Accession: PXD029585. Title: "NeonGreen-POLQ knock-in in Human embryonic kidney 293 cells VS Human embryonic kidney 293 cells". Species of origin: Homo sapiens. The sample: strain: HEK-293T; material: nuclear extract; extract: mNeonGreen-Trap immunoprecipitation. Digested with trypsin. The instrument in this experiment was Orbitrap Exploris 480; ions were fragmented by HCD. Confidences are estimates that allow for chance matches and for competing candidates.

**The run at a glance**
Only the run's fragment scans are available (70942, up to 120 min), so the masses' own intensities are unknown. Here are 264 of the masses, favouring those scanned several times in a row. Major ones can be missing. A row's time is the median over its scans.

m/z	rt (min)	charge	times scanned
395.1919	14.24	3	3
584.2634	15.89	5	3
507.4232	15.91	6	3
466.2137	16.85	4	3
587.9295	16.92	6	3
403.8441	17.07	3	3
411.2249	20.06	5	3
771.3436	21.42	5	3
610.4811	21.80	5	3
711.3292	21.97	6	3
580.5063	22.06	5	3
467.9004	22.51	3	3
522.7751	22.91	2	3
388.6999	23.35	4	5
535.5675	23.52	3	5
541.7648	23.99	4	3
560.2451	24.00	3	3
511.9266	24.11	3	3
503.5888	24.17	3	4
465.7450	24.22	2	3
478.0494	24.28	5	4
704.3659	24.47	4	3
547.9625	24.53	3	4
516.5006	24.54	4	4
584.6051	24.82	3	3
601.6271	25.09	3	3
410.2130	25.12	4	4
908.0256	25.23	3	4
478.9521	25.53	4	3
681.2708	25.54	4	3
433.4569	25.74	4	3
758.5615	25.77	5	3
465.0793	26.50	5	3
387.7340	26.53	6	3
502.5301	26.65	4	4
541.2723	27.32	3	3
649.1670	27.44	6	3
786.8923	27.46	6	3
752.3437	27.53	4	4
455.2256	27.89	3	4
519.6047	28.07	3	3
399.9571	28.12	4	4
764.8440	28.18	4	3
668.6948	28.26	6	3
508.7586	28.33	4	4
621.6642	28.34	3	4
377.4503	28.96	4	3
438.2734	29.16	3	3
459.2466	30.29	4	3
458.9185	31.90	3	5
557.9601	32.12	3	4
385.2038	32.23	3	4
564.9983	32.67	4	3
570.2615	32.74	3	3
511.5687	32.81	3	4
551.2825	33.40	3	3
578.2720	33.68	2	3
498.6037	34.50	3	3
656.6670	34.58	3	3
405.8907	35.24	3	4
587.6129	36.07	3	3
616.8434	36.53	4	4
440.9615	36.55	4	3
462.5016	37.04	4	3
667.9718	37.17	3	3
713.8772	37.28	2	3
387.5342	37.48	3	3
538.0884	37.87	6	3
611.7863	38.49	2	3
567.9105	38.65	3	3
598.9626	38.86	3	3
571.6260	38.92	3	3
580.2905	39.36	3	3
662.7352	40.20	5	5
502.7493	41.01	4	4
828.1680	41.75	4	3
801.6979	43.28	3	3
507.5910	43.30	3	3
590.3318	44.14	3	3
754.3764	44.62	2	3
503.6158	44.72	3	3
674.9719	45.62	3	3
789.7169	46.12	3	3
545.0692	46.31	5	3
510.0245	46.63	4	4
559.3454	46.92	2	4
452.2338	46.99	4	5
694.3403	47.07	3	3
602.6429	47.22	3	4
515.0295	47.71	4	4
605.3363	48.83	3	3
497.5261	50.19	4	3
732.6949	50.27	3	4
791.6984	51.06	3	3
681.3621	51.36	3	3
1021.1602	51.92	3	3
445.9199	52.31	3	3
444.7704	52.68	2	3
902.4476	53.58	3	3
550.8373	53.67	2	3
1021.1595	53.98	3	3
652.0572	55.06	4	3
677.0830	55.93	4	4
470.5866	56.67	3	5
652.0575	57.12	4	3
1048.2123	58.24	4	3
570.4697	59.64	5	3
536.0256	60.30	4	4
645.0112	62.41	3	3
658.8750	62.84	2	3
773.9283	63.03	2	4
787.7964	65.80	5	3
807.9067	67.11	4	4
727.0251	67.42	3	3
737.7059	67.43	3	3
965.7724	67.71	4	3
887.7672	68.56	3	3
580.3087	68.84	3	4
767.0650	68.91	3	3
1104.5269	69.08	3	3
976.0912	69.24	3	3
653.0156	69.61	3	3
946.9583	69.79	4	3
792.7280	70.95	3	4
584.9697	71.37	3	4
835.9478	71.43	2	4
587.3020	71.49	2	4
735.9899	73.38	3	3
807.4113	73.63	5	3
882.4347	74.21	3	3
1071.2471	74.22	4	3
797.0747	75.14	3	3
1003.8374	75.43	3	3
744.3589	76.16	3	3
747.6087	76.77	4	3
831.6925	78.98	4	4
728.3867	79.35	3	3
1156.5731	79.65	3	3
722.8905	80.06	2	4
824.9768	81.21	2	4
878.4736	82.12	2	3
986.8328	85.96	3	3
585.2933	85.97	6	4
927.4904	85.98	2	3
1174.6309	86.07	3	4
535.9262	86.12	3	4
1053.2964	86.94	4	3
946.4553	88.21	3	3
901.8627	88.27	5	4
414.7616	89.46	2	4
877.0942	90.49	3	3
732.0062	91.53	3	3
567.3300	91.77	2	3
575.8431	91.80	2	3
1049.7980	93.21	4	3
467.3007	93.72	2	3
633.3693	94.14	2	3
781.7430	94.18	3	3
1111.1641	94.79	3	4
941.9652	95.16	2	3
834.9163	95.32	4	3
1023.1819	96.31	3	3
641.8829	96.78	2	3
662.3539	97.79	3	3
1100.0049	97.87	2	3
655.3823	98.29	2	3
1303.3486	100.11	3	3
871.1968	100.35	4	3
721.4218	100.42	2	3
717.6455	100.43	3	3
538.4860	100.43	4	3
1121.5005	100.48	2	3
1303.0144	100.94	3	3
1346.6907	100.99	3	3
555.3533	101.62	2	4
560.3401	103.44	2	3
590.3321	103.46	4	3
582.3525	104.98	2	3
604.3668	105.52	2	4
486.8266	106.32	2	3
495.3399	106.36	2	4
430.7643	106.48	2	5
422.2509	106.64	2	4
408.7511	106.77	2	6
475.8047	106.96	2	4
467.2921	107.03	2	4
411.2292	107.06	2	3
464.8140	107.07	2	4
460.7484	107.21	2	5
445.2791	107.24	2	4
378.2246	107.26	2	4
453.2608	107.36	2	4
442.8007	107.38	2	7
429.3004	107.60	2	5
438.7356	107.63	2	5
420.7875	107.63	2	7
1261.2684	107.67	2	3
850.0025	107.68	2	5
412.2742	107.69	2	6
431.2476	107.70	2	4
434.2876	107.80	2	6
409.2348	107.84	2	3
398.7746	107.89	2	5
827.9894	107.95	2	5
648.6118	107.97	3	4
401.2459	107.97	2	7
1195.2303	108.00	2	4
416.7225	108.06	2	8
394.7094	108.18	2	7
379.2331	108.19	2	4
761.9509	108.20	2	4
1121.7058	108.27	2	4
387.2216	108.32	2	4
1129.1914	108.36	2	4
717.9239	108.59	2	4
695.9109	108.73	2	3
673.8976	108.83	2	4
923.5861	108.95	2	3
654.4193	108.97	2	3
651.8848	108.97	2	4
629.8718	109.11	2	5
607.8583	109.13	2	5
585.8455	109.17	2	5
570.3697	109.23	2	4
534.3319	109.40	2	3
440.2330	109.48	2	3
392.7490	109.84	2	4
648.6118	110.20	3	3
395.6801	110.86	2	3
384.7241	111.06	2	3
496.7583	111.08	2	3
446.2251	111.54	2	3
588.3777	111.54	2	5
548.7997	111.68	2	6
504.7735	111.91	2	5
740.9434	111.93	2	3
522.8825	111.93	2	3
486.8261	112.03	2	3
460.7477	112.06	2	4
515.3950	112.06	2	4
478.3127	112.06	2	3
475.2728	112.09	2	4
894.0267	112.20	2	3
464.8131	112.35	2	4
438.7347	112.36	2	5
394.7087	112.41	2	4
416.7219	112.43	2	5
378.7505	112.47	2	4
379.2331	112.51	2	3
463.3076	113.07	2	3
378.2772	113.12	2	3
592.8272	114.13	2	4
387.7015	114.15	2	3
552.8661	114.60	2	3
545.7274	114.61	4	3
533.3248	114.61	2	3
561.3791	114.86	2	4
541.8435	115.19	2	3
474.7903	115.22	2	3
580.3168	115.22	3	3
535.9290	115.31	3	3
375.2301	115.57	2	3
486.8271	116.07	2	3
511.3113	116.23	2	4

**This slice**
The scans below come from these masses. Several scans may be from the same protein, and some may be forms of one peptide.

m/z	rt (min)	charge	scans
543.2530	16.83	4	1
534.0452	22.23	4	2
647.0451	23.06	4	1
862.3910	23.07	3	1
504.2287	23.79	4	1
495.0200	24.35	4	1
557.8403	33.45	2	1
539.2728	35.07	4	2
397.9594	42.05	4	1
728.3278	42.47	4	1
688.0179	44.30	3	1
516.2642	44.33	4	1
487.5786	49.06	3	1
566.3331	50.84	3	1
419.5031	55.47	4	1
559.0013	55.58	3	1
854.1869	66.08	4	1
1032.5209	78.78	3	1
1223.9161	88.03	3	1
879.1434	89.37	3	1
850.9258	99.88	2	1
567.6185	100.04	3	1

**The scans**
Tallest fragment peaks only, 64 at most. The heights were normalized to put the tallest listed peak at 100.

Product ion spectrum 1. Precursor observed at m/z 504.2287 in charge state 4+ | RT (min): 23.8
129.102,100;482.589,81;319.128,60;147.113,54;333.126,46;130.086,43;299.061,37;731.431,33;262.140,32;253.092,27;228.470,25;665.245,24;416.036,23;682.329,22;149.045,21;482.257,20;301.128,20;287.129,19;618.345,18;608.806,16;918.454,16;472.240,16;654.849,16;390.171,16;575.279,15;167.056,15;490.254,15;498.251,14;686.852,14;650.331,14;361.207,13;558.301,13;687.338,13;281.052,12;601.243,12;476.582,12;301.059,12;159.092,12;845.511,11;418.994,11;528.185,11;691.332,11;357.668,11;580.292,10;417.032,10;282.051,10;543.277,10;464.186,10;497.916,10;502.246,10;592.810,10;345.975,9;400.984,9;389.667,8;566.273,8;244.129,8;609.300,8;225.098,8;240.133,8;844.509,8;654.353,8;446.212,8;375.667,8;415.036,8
Call: RGHTASESDEQQWPEEK
Match probability: 60%
Alternative assignments: something else (40%)
Identified fragments:
- 147.113: y(1)
- 502.246: y(4)
- 262.140: b(5)^2
- 129.102: y(1)-H2O
- 130.086: y(1)-NH3
- 159.092: W immonium

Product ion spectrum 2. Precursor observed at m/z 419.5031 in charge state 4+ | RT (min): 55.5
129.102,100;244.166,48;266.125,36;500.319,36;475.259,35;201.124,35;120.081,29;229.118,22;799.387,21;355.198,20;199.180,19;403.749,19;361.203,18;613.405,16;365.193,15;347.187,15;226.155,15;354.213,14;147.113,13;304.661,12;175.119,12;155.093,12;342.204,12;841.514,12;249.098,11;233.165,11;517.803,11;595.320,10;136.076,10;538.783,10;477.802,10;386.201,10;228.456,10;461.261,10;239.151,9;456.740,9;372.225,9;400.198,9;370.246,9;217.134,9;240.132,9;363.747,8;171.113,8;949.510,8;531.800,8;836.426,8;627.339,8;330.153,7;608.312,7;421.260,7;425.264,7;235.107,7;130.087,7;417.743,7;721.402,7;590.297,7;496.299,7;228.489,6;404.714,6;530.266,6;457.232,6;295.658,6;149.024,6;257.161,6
Call: HQVKDLLDLIKQPK
Match probability: 99%
Identified fragments:
- 147.113: y(1)
- 244.166: y(2)
- 372.225: y(3)
- 500.319: y(4)
- 613.405: y(5)
- 363.747: y(6)^2
- 841.514: y(7)
- 421.260: y(7)^2
- 477.802: y(8)^2
- 266.125: b(2)
- 365.193: b(3)
- 608.312: b(5)
- 304.661: b(5)^2
- 721.402: b(6)
- 361.203: b(6)^2
- 417.743: b(7)^2
- 949.510: b(8)
- 475.259: b(8)^2
- 531.800: b(9)^2
- 129.102: y(1)-H2O
- 130.087: y(1)-NH3
- 226.155: y(2)-H2O
- 354.213: y(3)-H2O
- 355.198: y(3)-NH3
- 249.098: b(2)-NH3
- 295.658: b(5)-H2O^2
- 201.124: int. DL-CO
- 229.118: int. DL
- 257.161: int. KQ
- 342.204: int. DLL
- 370.246: int. IKQ
- 457.232: int. DLLD
Probably co-isolated: TPFLGDMAHIR, 3+, precursor 419.89. Ions: y(1) 175.119, y(3) 425.264, y(4) 496.299, y(5) 627.339, y(7) 799.387

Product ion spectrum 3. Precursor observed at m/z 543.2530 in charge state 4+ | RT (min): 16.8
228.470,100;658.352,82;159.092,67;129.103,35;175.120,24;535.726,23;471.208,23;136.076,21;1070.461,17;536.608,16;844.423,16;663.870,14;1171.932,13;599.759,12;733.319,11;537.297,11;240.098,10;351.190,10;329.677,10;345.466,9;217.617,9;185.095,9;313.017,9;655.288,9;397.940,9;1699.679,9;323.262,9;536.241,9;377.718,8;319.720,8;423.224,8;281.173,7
Call: RGHTASESDEQQWPEEKR
Match probability: 90%
Identified fragments:
- 175.120: y(1)
- 658.352: y(5)
- 329.677: y(5)^2
- 844.423: y(6)
- 351.190: b(3)
- 471.208: b(9)^2
- 1070.461: b(10)
- 535.726: b(10)^2
- 599.759: b(11)^2
- 217.617: b(4)-H2O^2
- 159.092: W immonium

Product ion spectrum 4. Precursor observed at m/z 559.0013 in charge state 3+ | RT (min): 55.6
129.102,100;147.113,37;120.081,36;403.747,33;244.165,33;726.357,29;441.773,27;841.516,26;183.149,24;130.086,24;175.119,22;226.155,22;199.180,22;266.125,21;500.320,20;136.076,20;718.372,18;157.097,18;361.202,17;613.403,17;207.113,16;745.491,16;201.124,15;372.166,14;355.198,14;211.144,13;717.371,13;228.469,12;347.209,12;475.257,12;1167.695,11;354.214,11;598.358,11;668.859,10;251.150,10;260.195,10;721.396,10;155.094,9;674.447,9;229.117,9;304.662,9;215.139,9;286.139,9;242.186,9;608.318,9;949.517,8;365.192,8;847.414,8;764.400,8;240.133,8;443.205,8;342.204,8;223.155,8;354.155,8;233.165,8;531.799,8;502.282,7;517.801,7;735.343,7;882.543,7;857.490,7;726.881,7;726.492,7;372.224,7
Same neutral mass as scan 2, in a different charge state and at about the same time. Shared peaks include scan 2's b(8)^2, b(9)^2, y(1), y(2), y(3), y(4), y(5) and y(7).
Call: HQVKDLLDLIKQPK
Match probability: 99%
Identified fragments:
- 147.113: y(1)
- 244.165: y(2)
- 372.224: y(3)
- 500.320: y(4)
- 613.403: y(5)
- 726.492: y(6)
- 841.516: y(7)
- 266.125: b(2)
- 365.192: b(3)
- 608.318: b(5)
- 304.662: b(5)^2
- 721.396: b(6)
- 361.202: b(6)^2
- 949.517: b(8)
- 475.257: b(8)^2
- 531.799: b(9)^2
- 129.102: y(1)-H2O
- 130.086: y(1)-NH3
- 226.155: y(2)-H2O
- 354.214: y(3)-H2O
- 355.198: y(3)-NH3
- 342.204: int. DLL

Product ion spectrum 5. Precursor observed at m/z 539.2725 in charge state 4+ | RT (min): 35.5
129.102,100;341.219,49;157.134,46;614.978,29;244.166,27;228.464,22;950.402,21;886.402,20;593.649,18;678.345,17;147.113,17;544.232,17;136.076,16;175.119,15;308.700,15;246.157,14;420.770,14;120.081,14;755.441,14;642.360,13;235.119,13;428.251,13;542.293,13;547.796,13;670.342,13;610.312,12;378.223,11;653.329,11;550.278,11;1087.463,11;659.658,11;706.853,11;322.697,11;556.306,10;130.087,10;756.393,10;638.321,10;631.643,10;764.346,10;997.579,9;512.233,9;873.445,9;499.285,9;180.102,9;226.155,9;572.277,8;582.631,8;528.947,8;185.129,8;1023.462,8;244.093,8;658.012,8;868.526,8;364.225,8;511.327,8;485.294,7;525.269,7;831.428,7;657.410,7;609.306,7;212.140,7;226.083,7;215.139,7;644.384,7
Call: RLKEDILENEDEQNSPPK
Match probability: 99%
Identified fragments:
- 147.113: y(1)
- 244.166: y(2)
- 341.219: y(3)
- 428.251: y(4)
- 542.293: y(5)
- 642.360: b(5)
- 755.441: b(6)
- 378.223: b(6)^2
- 868.526: b(7)
- 997.579: b(8)
- 499.285: b(8)^2
- 556.306: b(9)^2
- 678.345: b(11)^2
- 129.102: y(1)-H2O
- 130.087: y(1)-NH3
- 226.155: y(2)-H2O
- 525.269: y(5)-NH3
- 653.329: y(6)-NH3
- 547.796: b(9)-NH3^2

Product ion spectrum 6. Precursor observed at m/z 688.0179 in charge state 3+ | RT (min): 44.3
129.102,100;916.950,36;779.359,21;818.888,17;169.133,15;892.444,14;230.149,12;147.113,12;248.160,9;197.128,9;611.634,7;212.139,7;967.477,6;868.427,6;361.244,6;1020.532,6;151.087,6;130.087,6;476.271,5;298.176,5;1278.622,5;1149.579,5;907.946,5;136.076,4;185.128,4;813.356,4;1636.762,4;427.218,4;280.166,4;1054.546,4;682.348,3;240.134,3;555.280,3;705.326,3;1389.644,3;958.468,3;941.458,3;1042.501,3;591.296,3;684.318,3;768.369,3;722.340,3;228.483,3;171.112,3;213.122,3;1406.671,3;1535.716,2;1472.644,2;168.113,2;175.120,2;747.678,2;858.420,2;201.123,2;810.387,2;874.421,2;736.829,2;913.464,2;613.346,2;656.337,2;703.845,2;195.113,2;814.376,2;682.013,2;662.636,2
Call: KTPVTEQEEKLGMDDLTK
Match probability: 99%
Identified fragments:
- 147.113: y(1)
- 248.160: y(2)
- 361.244: y(3)
- 476.271: y(4)
- 591.296: y(5)
- 722.340: y(6)
- 779.359: y(7)
- 892.444: y(8)
- 1020.532: y(9)
- 1149.579: y(10)
- 1278.622: y(11)
- 1406.671: y(12)
- 703.845: y(12)^2
- 1535.716: y(13)
- 768.369: y(13)^2
- 1636.762: y(14)
- 818.888: y(14)^2
- 868.427: y(15)^2
- 916.950: y(16)^2
- 611.634: y(16)^3
- 967.477: y(17)^2
- 230.149: b(2)
- 913.464: b(8)
- 1042.501: b(9)
- 907.946: b(16)^2
- 958.468: b(17)^2
- 129.102: y(1)-H2O
- 130.087: y(1)-NH3
- 1389.644: y(12)-NH3
- 212.139: b(2)-H2O
- 213.122: b(2)-NH3
- 682.013: p-H2O^3
- 682.348: p-NH3^3
- 169.133: int. PV-CO
- 171.112: int. LG
- 197.128: int. PV
- 201.123: int. VT
- 280.166: int. TPV-H2O
- 298.176: int. TPV
- 427.218: int. PVTE
- 555.280: int. PVTEQ
- 684.318: int. PVTEQE

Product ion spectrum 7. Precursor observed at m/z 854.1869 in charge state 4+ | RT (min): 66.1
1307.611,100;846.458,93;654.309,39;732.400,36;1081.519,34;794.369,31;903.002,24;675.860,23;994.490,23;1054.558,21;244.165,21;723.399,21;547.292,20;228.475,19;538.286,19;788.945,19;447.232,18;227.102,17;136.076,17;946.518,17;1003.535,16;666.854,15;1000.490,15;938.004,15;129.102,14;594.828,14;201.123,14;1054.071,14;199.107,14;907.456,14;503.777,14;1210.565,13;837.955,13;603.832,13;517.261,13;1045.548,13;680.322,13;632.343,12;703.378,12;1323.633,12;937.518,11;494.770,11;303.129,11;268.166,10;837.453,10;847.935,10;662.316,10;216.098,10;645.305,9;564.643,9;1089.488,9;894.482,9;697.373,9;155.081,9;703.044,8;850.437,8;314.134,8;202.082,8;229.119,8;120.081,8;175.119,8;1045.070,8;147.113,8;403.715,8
Call: KRPSAEHSLSIGSLLDISNTPESSINYGDTPK
Match probability: 99%
Identified fragments:
- 147.113: y(1)
- 244.165: y(2)
- 517.261: y(5)
- 680.322: y(6)
- 794.369: y(7)
- 907.456: y(8)
- 994.490: y(9)
- 1081.519: y(10)
- 1210.565: y(11)
- 1307.611: y(12)
- 654.309: y(12)^2
- 403.715: b(7)^2
- 447.232: b(8)^2
- 503.777: b(9)^2
- 547.292: b(10)^2
- 603.832: b(11)^2
- 632.343: b(12)^2
- 675.860: b(13)^2
- 732.400: b(14)^2
- 788.945: b(15)^2
- 846.458: b(16)^2
- 564.643: b(16)^3
- 903.002: b(17)^2
- 946.518: b(18)^2
- 1003.535: b(19)^2
- 1054.071: b(20)^2
- 703.044: b(20)^3
- 129.102: y(1)-H2O
- 662.316: y(6)-H2O
- 645.305: y(12)-H2O^2
- 494.770: b(9)-H2O^2
- 538.286: b(10)-H2O^2
- 594.828: b(11)-H2O^2
- 666.854: b(13)-H2O^2
- 723.399: b(14)-H2O^2
- 837.453: b(16)-H2O^2
- 837.955: b(16)-NH3^2
- 894.482: b(17)-NH3^2
- 937.518: b(18)-H2O^2
- 938.004: b(18)-NH3^2
- 1045.070: b(20)-H2O^2
- 1045.548: b(20)-NH3^2
- 199.107: int. TP
- 201.123: int. SL
- 202.082: int. SN
- 216.098: int. NT
- 227.102: int. PE
- 229.119: int. LD
- 303.129: int. SNT
- 314.134: int. PES
- 136.076: Y immonium
- 703.378: b(20)^3 M+1

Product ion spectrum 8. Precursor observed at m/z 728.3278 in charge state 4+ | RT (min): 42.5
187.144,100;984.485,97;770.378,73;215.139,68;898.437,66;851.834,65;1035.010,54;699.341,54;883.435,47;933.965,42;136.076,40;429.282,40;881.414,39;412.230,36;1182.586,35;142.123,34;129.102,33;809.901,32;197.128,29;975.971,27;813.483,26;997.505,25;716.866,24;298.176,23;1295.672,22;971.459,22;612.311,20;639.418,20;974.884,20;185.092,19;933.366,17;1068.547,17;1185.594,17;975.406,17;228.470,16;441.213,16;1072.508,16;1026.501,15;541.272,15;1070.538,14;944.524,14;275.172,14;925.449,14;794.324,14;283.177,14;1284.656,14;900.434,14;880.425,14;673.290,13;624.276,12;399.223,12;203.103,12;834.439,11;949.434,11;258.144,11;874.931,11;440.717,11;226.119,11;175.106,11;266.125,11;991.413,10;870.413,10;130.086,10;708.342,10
Call: GRLDSSEMDHSENEDYTMSSPLPGKK
Match probability: 90%
Identified fragments:
- 429.282: y(4)
- 639.418: y(6)
- 813.483: y(8)
- 944.524: y(9)
- 991.413: b(9)
- 794.324: b(14)^2
- 851.834: b(15)^2
- 933.366: b(16)^2
- 129.102: y(1)-H2O
- 130.086: y(1)-NH3
- 974.884: b(17)-H2O^2
- 136.076: Y immonium
Probably co-isolated: ITTTFGEHLNAVQASAEHQK, 3+, precursor 728.03. Ions: b(2) 215.139, y(2) 275.172, y(3) 412.230, y(4) 541.272, y(5) 612.311, y(6) 699.341, y(7) 770.378, y(8) 898.437, y(9) 997.505, y(10) 1068.547, y(11) 1182.586, b(11) 1185.594, b(12) 1284.656, y(12) 1295.672

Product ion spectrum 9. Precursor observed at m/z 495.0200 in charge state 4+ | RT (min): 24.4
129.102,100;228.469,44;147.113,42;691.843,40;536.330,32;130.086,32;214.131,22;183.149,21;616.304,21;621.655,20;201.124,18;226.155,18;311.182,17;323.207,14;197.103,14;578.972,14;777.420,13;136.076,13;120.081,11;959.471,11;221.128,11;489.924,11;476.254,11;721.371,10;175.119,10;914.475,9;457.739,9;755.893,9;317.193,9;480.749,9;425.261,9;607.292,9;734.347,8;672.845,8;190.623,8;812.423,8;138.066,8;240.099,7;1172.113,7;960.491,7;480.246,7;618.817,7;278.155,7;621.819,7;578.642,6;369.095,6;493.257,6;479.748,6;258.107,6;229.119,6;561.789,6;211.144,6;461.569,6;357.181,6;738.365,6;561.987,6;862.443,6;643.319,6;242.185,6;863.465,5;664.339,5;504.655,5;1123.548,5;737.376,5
Call: GRPPKPLGGGTPKEEPTMK
Match probability: 99%
Identified fragments:
- 147.113: y(1)
- 278.155: y(2)
- 476.254: y(4)
- 734.347: y(6)
- 862.443: y(7)
- 480.246: y(8)^2
- 616.304: y(12)^2
- 672.845: y(13)^2
- 721.371: y(14)^2
- 214.131: b(2)
- 311.182: b(3)
- 536.330: b(5)
- 317.193: b(6)^2
- 129.102: y(1)-H2O
- 130.086: y(1)-NH3
- 607.292: y(12)-H2O^2
- 664.339: y(13)-NH3^2
- 197.103: b(2)-NH3
- 323.207: int. PPK

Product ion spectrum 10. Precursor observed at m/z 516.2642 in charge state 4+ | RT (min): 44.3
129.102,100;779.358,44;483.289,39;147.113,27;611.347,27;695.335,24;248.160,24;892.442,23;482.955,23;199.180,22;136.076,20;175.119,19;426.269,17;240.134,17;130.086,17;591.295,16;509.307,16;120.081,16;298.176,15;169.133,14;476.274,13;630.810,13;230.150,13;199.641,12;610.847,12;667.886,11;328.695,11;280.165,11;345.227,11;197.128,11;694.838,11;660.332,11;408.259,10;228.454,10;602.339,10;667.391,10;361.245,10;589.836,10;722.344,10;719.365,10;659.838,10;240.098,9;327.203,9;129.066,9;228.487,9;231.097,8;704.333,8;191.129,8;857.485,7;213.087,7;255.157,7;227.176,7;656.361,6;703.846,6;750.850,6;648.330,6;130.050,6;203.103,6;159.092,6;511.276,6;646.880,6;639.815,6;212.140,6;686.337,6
Same neutral mass as scan 6, at another charge and at about the same time. Recurring here: that scan's y(2), y(3), y(4), y(5), y(6), y(7), y(8) and y(12)^2.
Call: KTPVTEQEEKLGMDDLTK
Match probability: 99%
Identified fragments:
- 147.113: y(1)
- 248.160: y(2)
- 361.245: y(3)
- 476.274: y(4)
- 591.295: y(5)
- 722.344: y(6)
- 779.358: y(7)
- 892.442: y(8)
- 639.815: y(11)^2
- 703.846: y(12)^2
- 230.150: b(2)
- 327.203: b(3)
- 426.269: b(4)
- 656.361: b(6)
- 129.102: y(1)-H2O
- 130.086: y(1)-NH3
- 704.333: y(6)-H2O
- 630.810: y(11)-H2O^2
- 694.838: y(12)-H2O^2
- 695.335: y(12)-NH3^2
- 212.140: b(2)-H2O
- 408.259: b(4)-H2O
- 509.307: b(5)-H2O
- 255.157: b(5)-H2O^2
- 280.165: int. TPV-H2O
- 298.176: int. TPV

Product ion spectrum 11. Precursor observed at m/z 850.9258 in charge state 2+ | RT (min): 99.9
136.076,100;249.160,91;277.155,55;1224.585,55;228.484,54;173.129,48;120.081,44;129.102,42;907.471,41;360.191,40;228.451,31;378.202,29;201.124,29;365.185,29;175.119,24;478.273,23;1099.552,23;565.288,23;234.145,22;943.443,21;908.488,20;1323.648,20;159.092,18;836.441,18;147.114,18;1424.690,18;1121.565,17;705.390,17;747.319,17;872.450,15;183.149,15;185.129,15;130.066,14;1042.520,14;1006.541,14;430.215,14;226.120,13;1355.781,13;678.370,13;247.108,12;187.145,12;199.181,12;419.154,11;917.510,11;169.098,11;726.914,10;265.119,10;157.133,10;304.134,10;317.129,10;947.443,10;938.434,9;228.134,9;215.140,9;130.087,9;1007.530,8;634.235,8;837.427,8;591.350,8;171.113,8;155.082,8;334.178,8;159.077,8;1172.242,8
Call: LYTVCDVAMNIIMSK
Match probability: 99%
Identified fragments:
- 147.114: y(1)
- 234.145: y(2)
- 365.185: y(3)
- 478.273: y(4)
- 591.350: y(5)
- 705.390: y(6)
- 836.441: y(7)
- 907.471: y(8)
- 1006.541: y(9)
- 1121.565: y(10)
- 1224.585: y(11)
- 1323.648: y(12)
- 1424.690: y(13)
- 277.155: b(2)
- 378.202: b(3)
- 129.102: y(1)-H2O
- 130.087: y(1)-NH3
- 360.191: b(3)-H2O
- 249.160: a(2)
- 171.113: int. VA
- 173.129: int. TV-CO
- 201.124: int. TV
- 228.134: int. NI
- 247.108: int. YT-H2O
- 265.119: int. YT
- 304.134: int. TVC
- 317.129: int. AMN
- 430.215: int. AMNI
- 136.076: Y immonium

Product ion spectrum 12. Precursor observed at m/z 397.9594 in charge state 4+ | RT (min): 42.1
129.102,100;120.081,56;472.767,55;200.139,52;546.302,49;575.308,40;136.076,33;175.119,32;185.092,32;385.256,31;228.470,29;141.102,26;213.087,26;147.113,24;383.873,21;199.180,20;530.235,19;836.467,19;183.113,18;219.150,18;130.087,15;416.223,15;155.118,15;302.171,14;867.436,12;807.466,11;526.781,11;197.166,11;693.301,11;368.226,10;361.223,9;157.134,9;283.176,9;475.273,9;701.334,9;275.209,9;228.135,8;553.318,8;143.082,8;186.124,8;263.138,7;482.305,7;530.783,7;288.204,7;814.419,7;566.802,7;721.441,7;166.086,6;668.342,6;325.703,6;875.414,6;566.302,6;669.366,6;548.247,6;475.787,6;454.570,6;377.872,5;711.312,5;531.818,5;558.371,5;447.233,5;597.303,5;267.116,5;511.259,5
Call: NLPDPGKAQDFMKK
Match probability: 99%
Identified fragments:
- 147.113: y(1)
- 275.209: y(2)
- 553.318: y(4)
- 668.342: y(5)
- 867.436: y(7)
- 526.781: y(9)^2
- 575.308: y(10)^2
- 383.873: y(10)^3
- 454.570: y(12)^3
- 228.135: b(2)
- 129.102: y(1)-H2O
- 130.087: y(1)-NH3
- 566.302: y(10)-H2O^2
- 566.802: y(10)-NH3^2
- 200.139: a(2)
- 283.176: int. PGK
- 597.303: int. PGKAQD
- 120.081: F immonium
Probably co-isolated: EFRDYPPLR, 3+, precursor 398.21. Ions: y(1) 175.119, y(2) 288.204, y(3) 385.256, y(4) 482.305, b(4) 548.247, b(5) 711.312

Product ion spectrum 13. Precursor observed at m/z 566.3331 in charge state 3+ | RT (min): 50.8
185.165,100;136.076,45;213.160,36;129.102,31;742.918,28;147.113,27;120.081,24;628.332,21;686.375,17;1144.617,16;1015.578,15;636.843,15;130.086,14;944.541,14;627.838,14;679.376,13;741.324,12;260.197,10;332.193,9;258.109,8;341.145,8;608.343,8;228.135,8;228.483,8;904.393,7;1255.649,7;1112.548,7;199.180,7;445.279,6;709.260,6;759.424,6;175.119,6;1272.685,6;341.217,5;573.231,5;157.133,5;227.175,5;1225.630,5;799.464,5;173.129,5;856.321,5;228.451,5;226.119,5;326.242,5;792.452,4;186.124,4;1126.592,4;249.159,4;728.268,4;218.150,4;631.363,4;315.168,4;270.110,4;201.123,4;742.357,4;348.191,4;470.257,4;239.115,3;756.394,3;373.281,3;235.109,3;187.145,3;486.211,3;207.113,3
Call: VILVQEAGKQEELIK
Match probability: 99%
Identified fragments:
- 147.113: y(1)
- 260.197: y(2)
- 373.281: y(3)
- 187.145: y(3)^2
- 631.363: y(5)
- 759.424: y(6)
- 944.541: y(8)
- 1015.578: y(9)
- 1144.617: y(10)
- 1272.685: y(11)
- 636.843: y(11)^2
- 686.375: y(12)^2
- 742.918: y(13)^2
- 799.464: y(14)^2
- 213.160: b(2)
- 326.242: b(3)
- 129.102: y(1)-H2O
- 130.086: y(1)-NH3
- 1255.649: y(11)-NH3
- 627.838: y(11)-H2O^2
- 628.332: y(11)-NH3^2
- 185.165: a(2)
- 186.124: int. GK
- 199.180: int. IL-CO
- 227.175: int. IL
- 228.135: int. VQ
- 258.109: int. QE
- 341.217: int. LVQ
Probably co-isolated: AYHNSPAYLAYINAK, 3+, precursor 565.95. Ions: y(2) 218.150, b(2) 235.109, y(3) 332.193, y(4) 445.279, b(4) 486.211, y(5) 608.343, y(6) 679.376, b(8) 904.393

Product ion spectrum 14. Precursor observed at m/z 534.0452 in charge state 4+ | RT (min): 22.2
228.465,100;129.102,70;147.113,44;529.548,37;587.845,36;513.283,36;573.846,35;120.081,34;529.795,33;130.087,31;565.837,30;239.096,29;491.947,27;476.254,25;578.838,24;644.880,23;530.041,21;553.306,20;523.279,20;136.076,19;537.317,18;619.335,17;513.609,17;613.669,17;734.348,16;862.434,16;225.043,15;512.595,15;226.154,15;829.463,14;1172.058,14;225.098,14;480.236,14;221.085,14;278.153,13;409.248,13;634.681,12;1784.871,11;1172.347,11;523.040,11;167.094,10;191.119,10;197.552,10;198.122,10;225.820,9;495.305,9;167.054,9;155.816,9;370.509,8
Against scan 9, the neutral mass is about 156.10 Da heavier. Shared peaks include that scan's y(1), y(2), y(4), y(6) and y(7).
Call: RGRPPKPLGGGTPKEEPTMK
Match probability: 90%
Identified fragments:
- 147.113: y(1)
- 278.153: y(2)
- 476.254: y(4)
- 734.348: y(6)
- 862.434: y(7)
- 537.317: b(11)^2
- 587.845: b(12)^2
- 829.463: b(16)^2
- 553.306: b(16)^3
- 619.335: b(18)^3
- 129.102: y(1)-H2O
- 130.087: y(1)-NH3
- 578.838: b(12)-H2O^2
- 529.548: p-H2O^4
- 529.795: p-NH3^4
- 530.041: p-NH3^4 M+1

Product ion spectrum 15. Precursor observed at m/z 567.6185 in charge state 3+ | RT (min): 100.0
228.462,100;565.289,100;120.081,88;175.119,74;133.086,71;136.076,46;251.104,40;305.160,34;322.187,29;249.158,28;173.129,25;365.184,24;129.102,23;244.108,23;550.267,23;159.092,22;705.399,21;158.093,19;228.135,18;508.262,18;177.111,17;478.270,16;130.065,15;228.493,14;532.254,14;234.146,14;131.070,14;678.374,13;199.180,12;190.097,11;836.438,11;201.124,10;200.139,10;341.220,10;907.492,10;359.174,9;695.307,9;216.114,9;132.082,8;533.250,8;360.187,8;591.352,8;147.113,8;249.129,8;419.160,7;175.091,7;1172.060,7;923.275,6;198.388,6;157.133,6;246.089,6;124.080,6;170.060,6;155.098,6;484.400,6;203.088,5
Same neutral mass as scan 11, at another charge and at about the same time. Shared peaks include that scan's y(1), y(2), y(3), y(4), y(5), y(6) and y(7).
Call: LYTVCDVAMNIIMSK
Match probability: 99%
Identified fragments:
- 147.113: y(1)
- 234.146: y(2)
- 365.184: y(3)
- 478.270: y(4)
- 591.352: y(5)
- 705.399: y(6)
- 836.438: y(7)
- 695.307: b(6)
- 129.102: y(1)-H2O
- 249.158: a(2)
- 136.076: Y immonium

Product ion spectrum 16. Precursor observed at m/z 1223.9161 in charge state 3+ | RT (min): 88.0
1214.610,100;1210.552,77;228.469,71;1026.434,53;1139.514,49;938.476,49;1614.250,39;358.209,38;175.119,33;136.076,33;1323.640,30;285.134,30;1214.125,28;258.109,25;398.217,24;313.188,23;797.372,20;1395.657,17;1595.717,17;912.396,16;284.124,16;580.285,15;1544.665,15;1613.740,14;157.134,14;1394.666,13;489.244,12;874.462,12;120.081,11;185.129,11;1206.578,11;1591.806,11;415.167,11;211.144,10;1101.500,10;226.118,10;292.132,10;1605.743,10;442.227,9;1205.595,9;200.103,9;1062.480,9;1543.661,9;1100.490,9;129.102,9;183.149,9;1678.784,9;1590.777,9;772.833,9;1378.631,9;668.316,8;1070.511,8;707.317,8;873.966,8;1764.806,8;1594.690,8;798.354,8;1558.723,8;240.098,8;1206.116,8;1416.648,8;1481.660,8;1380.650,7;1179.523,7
Call: LAQEPCYHEIITLEQYQLCALAINDECYQVR
Match probability: 90%
Identified fragments:
- 175.119: y(1)
- 668.316: y(5)
- 797.372: y(6)
- 912.396: y(7)
- 1026.434: y(8)
- 1139.514: y(9)
- 1210.552: y(10)
- 1323.640: y(11)
- 1394.666: y(12)
- 185.129: b(2)
- 313.188: b(3)
- 442.227: b(4)
- 1605.743: y(27)-H2O^2
- 1380.650: b(12)-H2O
- 157.134: a(2)
- 136.076: Y immonium

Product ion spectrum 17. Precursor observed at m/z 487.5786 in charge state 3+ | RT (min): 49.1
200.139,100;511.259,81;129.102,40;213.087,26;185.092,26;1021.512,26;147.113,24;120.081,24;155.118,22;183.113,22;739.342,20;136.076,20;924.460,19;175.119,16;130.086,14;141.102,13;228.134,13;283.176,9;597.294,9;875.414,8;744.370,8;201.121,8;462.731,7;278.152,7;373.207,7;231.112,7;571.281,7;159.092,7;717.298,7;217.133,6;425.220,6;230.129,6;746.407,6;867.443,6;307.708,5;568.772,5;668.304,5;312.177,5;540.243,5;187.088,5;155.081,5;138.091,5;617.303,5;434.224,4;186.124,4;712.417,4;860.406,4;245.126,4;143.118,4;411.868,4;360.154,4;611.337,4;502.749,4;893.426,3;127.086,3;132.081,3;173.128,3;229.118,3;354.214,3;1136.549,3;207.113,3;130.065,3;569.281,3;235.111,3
Compared with scan 12, this peptide measures about 128.09 Da lighter. Shared peaks include that scan's b(2) and y(1). Moved by the same mass, divided by the ion's charge: scan 12's y(4) to 425.220 (y(3) here), y(5) to 540.243 (y(4) here), y(7) to 739.342 (y(6) here), y(9)^2 to 462.731 (y(8)^2 here), y(10)^2 to 511.259 (y(9)^2 here).
Call: NLPDPGKAQDFMK
Match probability: 99%
Identified fragments:
- 147.113: y(1)
- 278.152: y(2)
- 425.220: y(3)
- 540.243: y(4)
- 668.304: y(5)
- 739.342: y(6)
- 867.443: y(7)
- 434.224: y(7)^2
- 924.460: y(8)
- 462.731: y(8)^2
- 1021.512: y(9)
- 511.259: y(9)^2
- 1136.549: y(10)
- 568.772: y(10)^2
- 617.303: y(11)^2
- 411.868: y(11)^3
- 228.134: b(2)
- 129.102: y(1)-H2O
- 130.086: y(1)-NH3
- 502.749: y(9)-NH3^2
- 200.139: a(2)
- 127.086: int. PG-CO
- 155.081: int. PG
- 185.092: int. PD-CO
- 186.124: int. GK
- 213.087: int. PD
- 283.176: int. PGK
- 354.214: int. PGKA
- 597.294: int. PGKAQD
- 120.081: F immonium

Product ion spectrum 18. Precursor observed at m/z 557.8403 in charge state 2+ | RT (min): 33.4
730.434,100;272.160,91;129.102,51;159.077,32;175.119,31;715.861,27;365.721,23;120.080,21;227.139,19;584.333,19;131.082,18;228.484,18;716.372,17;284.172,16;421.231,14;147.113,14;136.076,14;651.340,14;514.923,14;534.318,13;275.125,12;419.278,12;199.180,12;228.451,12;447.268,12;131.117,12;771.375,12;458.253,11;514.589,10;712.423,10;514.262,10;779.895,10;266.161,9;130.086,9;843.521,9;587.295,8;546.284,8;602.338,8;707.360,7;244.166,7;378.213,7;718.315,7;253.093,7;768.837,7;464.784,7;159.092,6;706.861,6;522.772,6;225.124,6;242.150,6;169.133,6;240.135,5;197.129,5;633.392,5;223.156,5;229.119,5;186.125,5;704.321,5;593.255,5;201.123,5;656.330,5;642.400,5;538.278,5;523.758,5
Call: SALLPVLHHK
Match probability: 99%
Identified fragments:
- 147.113: y(1)
- 284.172: y(2)
- 421.231: y(3)
- 534.318: y(4)
- 730.434: y(6)
- 365.721: y(6)^2
- 843.521: y(7)
- 159.077: b(2)
- 272.160: b(3)
- 129.102: y(1)-H2O
- 130.086: y(1)-NH3
- 266.161: y(2)-H2O
- 131.082: a(2)
- 244.166: a(3)
- 447.268: int. PVLH
- 584.333: int. PVLHH

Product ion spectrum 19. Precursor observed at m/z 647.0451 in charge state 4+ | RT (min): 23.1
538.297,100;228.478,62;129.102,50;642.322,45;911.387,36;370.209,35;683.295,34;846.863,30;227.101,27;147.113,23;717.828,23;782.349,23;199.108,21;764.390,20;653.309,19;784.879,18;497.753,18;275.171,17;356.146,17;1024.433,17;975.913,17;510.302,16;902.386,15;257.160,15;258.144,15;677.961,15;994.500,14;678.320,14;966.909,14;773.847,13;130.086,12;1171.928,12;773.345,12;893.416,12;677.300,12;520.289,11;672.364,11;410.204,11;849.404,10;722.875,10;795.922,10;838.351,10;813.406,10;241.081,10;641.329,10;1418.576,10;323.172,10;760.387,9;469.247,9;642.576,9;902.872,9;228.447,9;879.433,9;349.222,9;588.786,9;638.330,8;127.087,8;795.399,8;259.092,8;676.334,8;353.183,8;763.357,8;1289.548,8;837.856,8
Call: KSGPPAPEEEEEEERQSGNTEQK
Match probability: 99%
Identified fragments:
- 147.113: y(1)
- 275.171: y(2)
- 676.334: y(6)
- 763.357: y(7)
- 588.786: y(10)^2
- 653.309: y(11)^2
- 717.828: y(12)^2
- 782.349: y(13)^2
- 846.863: y(14)^2
- 911.387: y(15)^2
- 975.913: y(16)^2
- 1024.433: y(17)^2
- 683.295: y(17)^3
- 370.209: b(4)
- 538.297: b(6)
- 764.390: b(8)
- 129.102: y(1)-H2O
- 130.086: y(1)-NH3
- 257.160: y(2)-H2O
- 258.144: y(2)-NH3
- 773.345: y(13)-H2O^2
- 773.847: y(13)-NH3^2
- 837.856: y(14)-H2O^2
- 838.351: y(14)-NH3^2
- 902.386: y(15)-H2O^2
- 902.872: y(15)-NH3^2
- 966.909: y(16)-H2O^2
- 199.108: b(2)-NH3
- 353.183: b(4)-NH3
- 520.289: b(6)-H2O
- 510.302: a(6)
- 227.101: int. PE
- 241.081: int. EE-H2O
- 259.092: int. EE
- 323.172: int. GPPA
- 356.146: int. PEE

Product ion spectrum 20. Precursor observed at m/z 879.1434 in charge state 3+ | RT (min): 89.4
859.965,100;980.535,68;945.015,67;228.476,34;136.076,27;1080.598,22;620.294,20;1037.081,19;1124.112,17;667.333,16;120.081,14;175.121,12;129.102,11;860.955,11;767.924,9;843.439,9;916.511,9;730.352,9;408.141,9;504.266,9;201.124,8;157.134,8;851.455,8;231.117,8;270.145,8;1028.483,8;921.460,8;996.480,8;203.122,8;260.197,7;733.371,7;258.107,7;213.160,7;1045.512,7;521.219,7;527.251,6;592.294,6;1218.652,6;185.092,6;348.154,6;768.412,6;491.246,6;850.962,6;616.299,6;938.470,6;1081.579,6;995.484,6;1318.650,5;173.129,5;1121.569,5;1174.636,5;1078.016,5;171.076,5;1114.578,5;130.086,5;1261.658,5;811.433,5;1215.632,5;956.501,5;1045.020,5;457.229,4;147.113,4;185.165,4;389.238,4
Call: LSSTSSLAGIPSPSLVSLPSFFERR
Match probability: 99%
Identified fragments:
- 175.121: y(1)
- 767.924: y(13)^2
- 811.433: y(14)^2
- 859.965: y(15)^2
- 916.511: y(16)^2
- 945.015: y(17)^2
- 980.535: y(18)^2
- 1037.081: y(19)^2
- 1080.598: y(20)^2
- 1124.112: y(21)^2
- 1174.636: y(22)^2
- 1261.658: y(24)^2
- 201.124: b(2)
- 921.460: y(7)-NH3
- 1121.569: y(9)-NH3
- 850.962: y(15)-H2O^2
- 851.455: y(15)-NH3^2
- 270.145: b(3)-H2O
- 173.129: a(2)
- 185.092: int. PS
- 185.165: int. LV-CO
- 213.160: int. LV
- 120.081: F immonium

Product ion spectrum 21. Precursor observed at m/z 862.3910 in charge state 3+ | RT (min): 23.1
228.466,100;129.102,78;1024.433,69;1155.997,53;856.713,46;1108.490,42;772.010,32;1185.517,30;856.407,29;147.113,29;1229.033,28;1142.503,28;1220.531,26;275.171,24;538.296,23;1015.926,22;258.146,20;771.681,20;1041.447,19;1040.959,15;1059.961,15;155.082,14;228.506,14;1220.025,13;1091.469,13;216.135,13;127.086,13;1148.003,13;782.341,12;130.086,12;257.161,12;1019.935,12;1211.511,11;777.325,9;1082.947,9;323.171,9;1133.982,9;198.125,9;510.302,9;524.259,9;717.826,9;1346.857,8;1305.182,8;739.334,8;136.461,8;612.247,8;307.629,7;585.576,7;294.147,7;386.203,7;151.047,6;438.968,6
The same neutral mass as scan 19, in a different charge state and at about the same time. The peaks in common include scan 19's b(6), y(1), y(2), y(12)^2, y(13)^2 and y(17)^2.
Call: KSGPPAPEEEEEEERQSGNTEQK
Match probability: 99%
Identified fragments:
- 147.113: y(1)
- 275.171: y(2)
- 524.259: y(9)^2
- 717.826: y(12)^2
- 782.341: y(13)^2
- 1024.433: y(17)^2
- 1059.961: y(18)^2
- 1108.490: y(19)^2
- 1185.517: y(21)^2
- 1229.033: y(22)^2
- 216.135: b(2)
- 538.296: b(6)
- 1040.959: b(19)^2
- 1091.469: b(20)^2
- 1155.997: b(21)^2
- 1220.025: b(22)^2
- 129.102: y(1)-H2O
- 130.086: y(1)-NH3
- 257.161: y(2)-H2O
- 258.146: y(2)-NH3
- 386.203: y(3)-H2O
- 1015.926: y(17)-NH3^2
- 1148.003: y(20)-H2O^2
- 1220.531: y(22)-NH3^2
- 198.125: b(2)-H2O
- 1082.947: b(20)-NH3^2
- 1211.511: b(22)-NH3^2
- 510.302: a(6)
- 856.713: p-NH3^3
- 127.086: int. GP-CO
- 155.082: int. GP
- 323.171: int. GPPA

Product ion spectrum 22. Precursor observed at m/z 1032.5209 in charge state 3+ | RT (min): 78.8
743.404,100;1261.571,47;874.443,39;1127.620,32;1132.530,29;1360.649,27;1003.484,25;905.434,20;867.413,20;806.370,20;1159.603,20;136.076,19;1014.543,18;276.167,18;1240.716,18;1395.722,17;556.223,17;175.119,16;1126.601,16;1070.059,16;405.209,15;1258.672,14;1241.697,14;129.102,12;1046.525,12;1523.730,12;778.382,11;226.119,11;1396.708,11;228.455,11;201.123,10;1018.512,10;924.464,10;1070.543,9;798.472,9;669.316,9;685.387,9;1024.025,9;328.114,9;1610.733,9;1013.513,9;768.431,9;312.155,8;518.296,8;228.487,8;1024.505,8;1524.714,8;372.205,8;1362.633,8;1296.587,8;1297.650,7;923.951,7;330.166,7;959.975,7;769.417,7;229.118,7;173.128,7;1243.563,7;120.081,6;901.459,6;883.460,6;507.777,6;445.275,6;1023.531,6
Call: VTEISKENLLIGSTSYVEEEMPQIETR
Match probability: 99%
Identified fragments:
- 175.119: y(1)
- 276.167: y(2)
- 405.209: y(3)
- 518.296: y(4)
- 743.404: y(6)
- 372.205: y(6)^2
- 874.443: y(7)
- 1003.484: y(8)
- 1132.530: y(9)
- 1261.571: y(10)
- 1360.649: y(11)
- 1610.733: y(13)
- 201.123: b(2)
- 330.166: b(3)
- 901.459: b(8)
- 1014.543: b(9)
- 507.777: b(9)^2
- 1127.620: b(10)
- 1240.716: b(11)
- 1243.563: y(10)-H2O
- 312.155: b(3)-H2O
- 769.417: b(7)-H2O
- 883.460: b(8)-H2O
- 173.128: a(2)
- 226.119: int. PQ
- 229.118: int. VE
- 136.076: Y immonium

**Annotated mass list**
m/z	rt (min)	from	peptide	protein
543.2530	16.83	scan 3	RGHTASESDEQQWPEEKR	PDS5B
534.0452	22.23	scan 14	RGRPPKPLGGGTPKEEPTMK	PDS5B
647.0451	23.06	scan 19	KSGPPAPEEEEEEERQSGNTEQK	PDS5B
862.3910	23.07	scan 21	KSGPPAPEEEEEEERQSGNTEQK	PDS5B
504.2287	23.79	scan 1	RGHTASESDEQQWPEEK (uncertain)	PDS5B, if the peptide is right
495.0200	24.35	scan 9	GRPPKPLGGGTPKEEPTMK	PDS5B
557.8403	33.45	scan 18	SALLPVLHHK	PDS5B
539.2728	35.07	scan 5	RLKEDILENEDEQNSPPK	PDS5B
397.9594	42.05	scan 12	NLPDPGKAQDFMKK	PDS5B
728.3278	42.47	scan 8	GRLDSSEMDHSENEDYTMSSPLPGKK	PDS5B
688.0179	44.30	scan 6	KTPVTEQEEKLGMDDLTK	PDS5B
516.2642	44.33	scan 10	KTPVTEQEEKLGMDDLTK	PDS5B
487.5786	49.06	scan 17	NLPDPGKAQDFMK	PDS5B
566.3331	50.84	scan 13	VILVQEAGKQEELIK	ECT2
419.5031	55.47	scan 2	HQVKDLLDLIKQPK	PDS5B
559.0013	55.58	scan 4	HQVKDLLDLIKQPK	PDS5B
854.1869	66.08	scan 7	KRPSAEHSLSIGSLLDISNTPESSINYGDTPK	ECT2
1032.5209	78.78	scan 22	VTEISKENLLIGSTSYVEEEMPQIETR	ECT2
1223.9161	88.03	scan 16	LAQEPCYHEIITLEQYQLCALAINDECYQVR	PDS5B
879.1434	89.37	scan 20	LSSTSSLAGIPSPSLVSLPSFFERR	ECT2
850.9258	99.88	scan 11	LYTVCDVAMNIIMSK	PDS5B
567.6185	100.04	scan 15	LYTVCDVAMNIIMSK	PDS5B

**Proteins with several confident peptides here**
- Scans 2, 3, 4, 5, 6, 8, 9, 10, 11, 12, 14, 15, 16, 17, 18, 19 and 21: 13 peptides of Sister chromatid cohesion protein PDS5 homolog B (PDS5B, Q9NTI5). These scans cover residues 504-517, 535-548, 708-717, 889-919, 1065-1079, 1172-1197, 1219-1236, 1252-1286, 1290-1309 and 1318-1340 of its 1447 residues. Scan 1 may belong here too.
- Scans 7, 13, 20 and 22: 4 peptides of Protein ECT2 (ECT2, Q9H8V3). These scans cover residues 26-67, 403-434 and 878-902 of its 914 residues.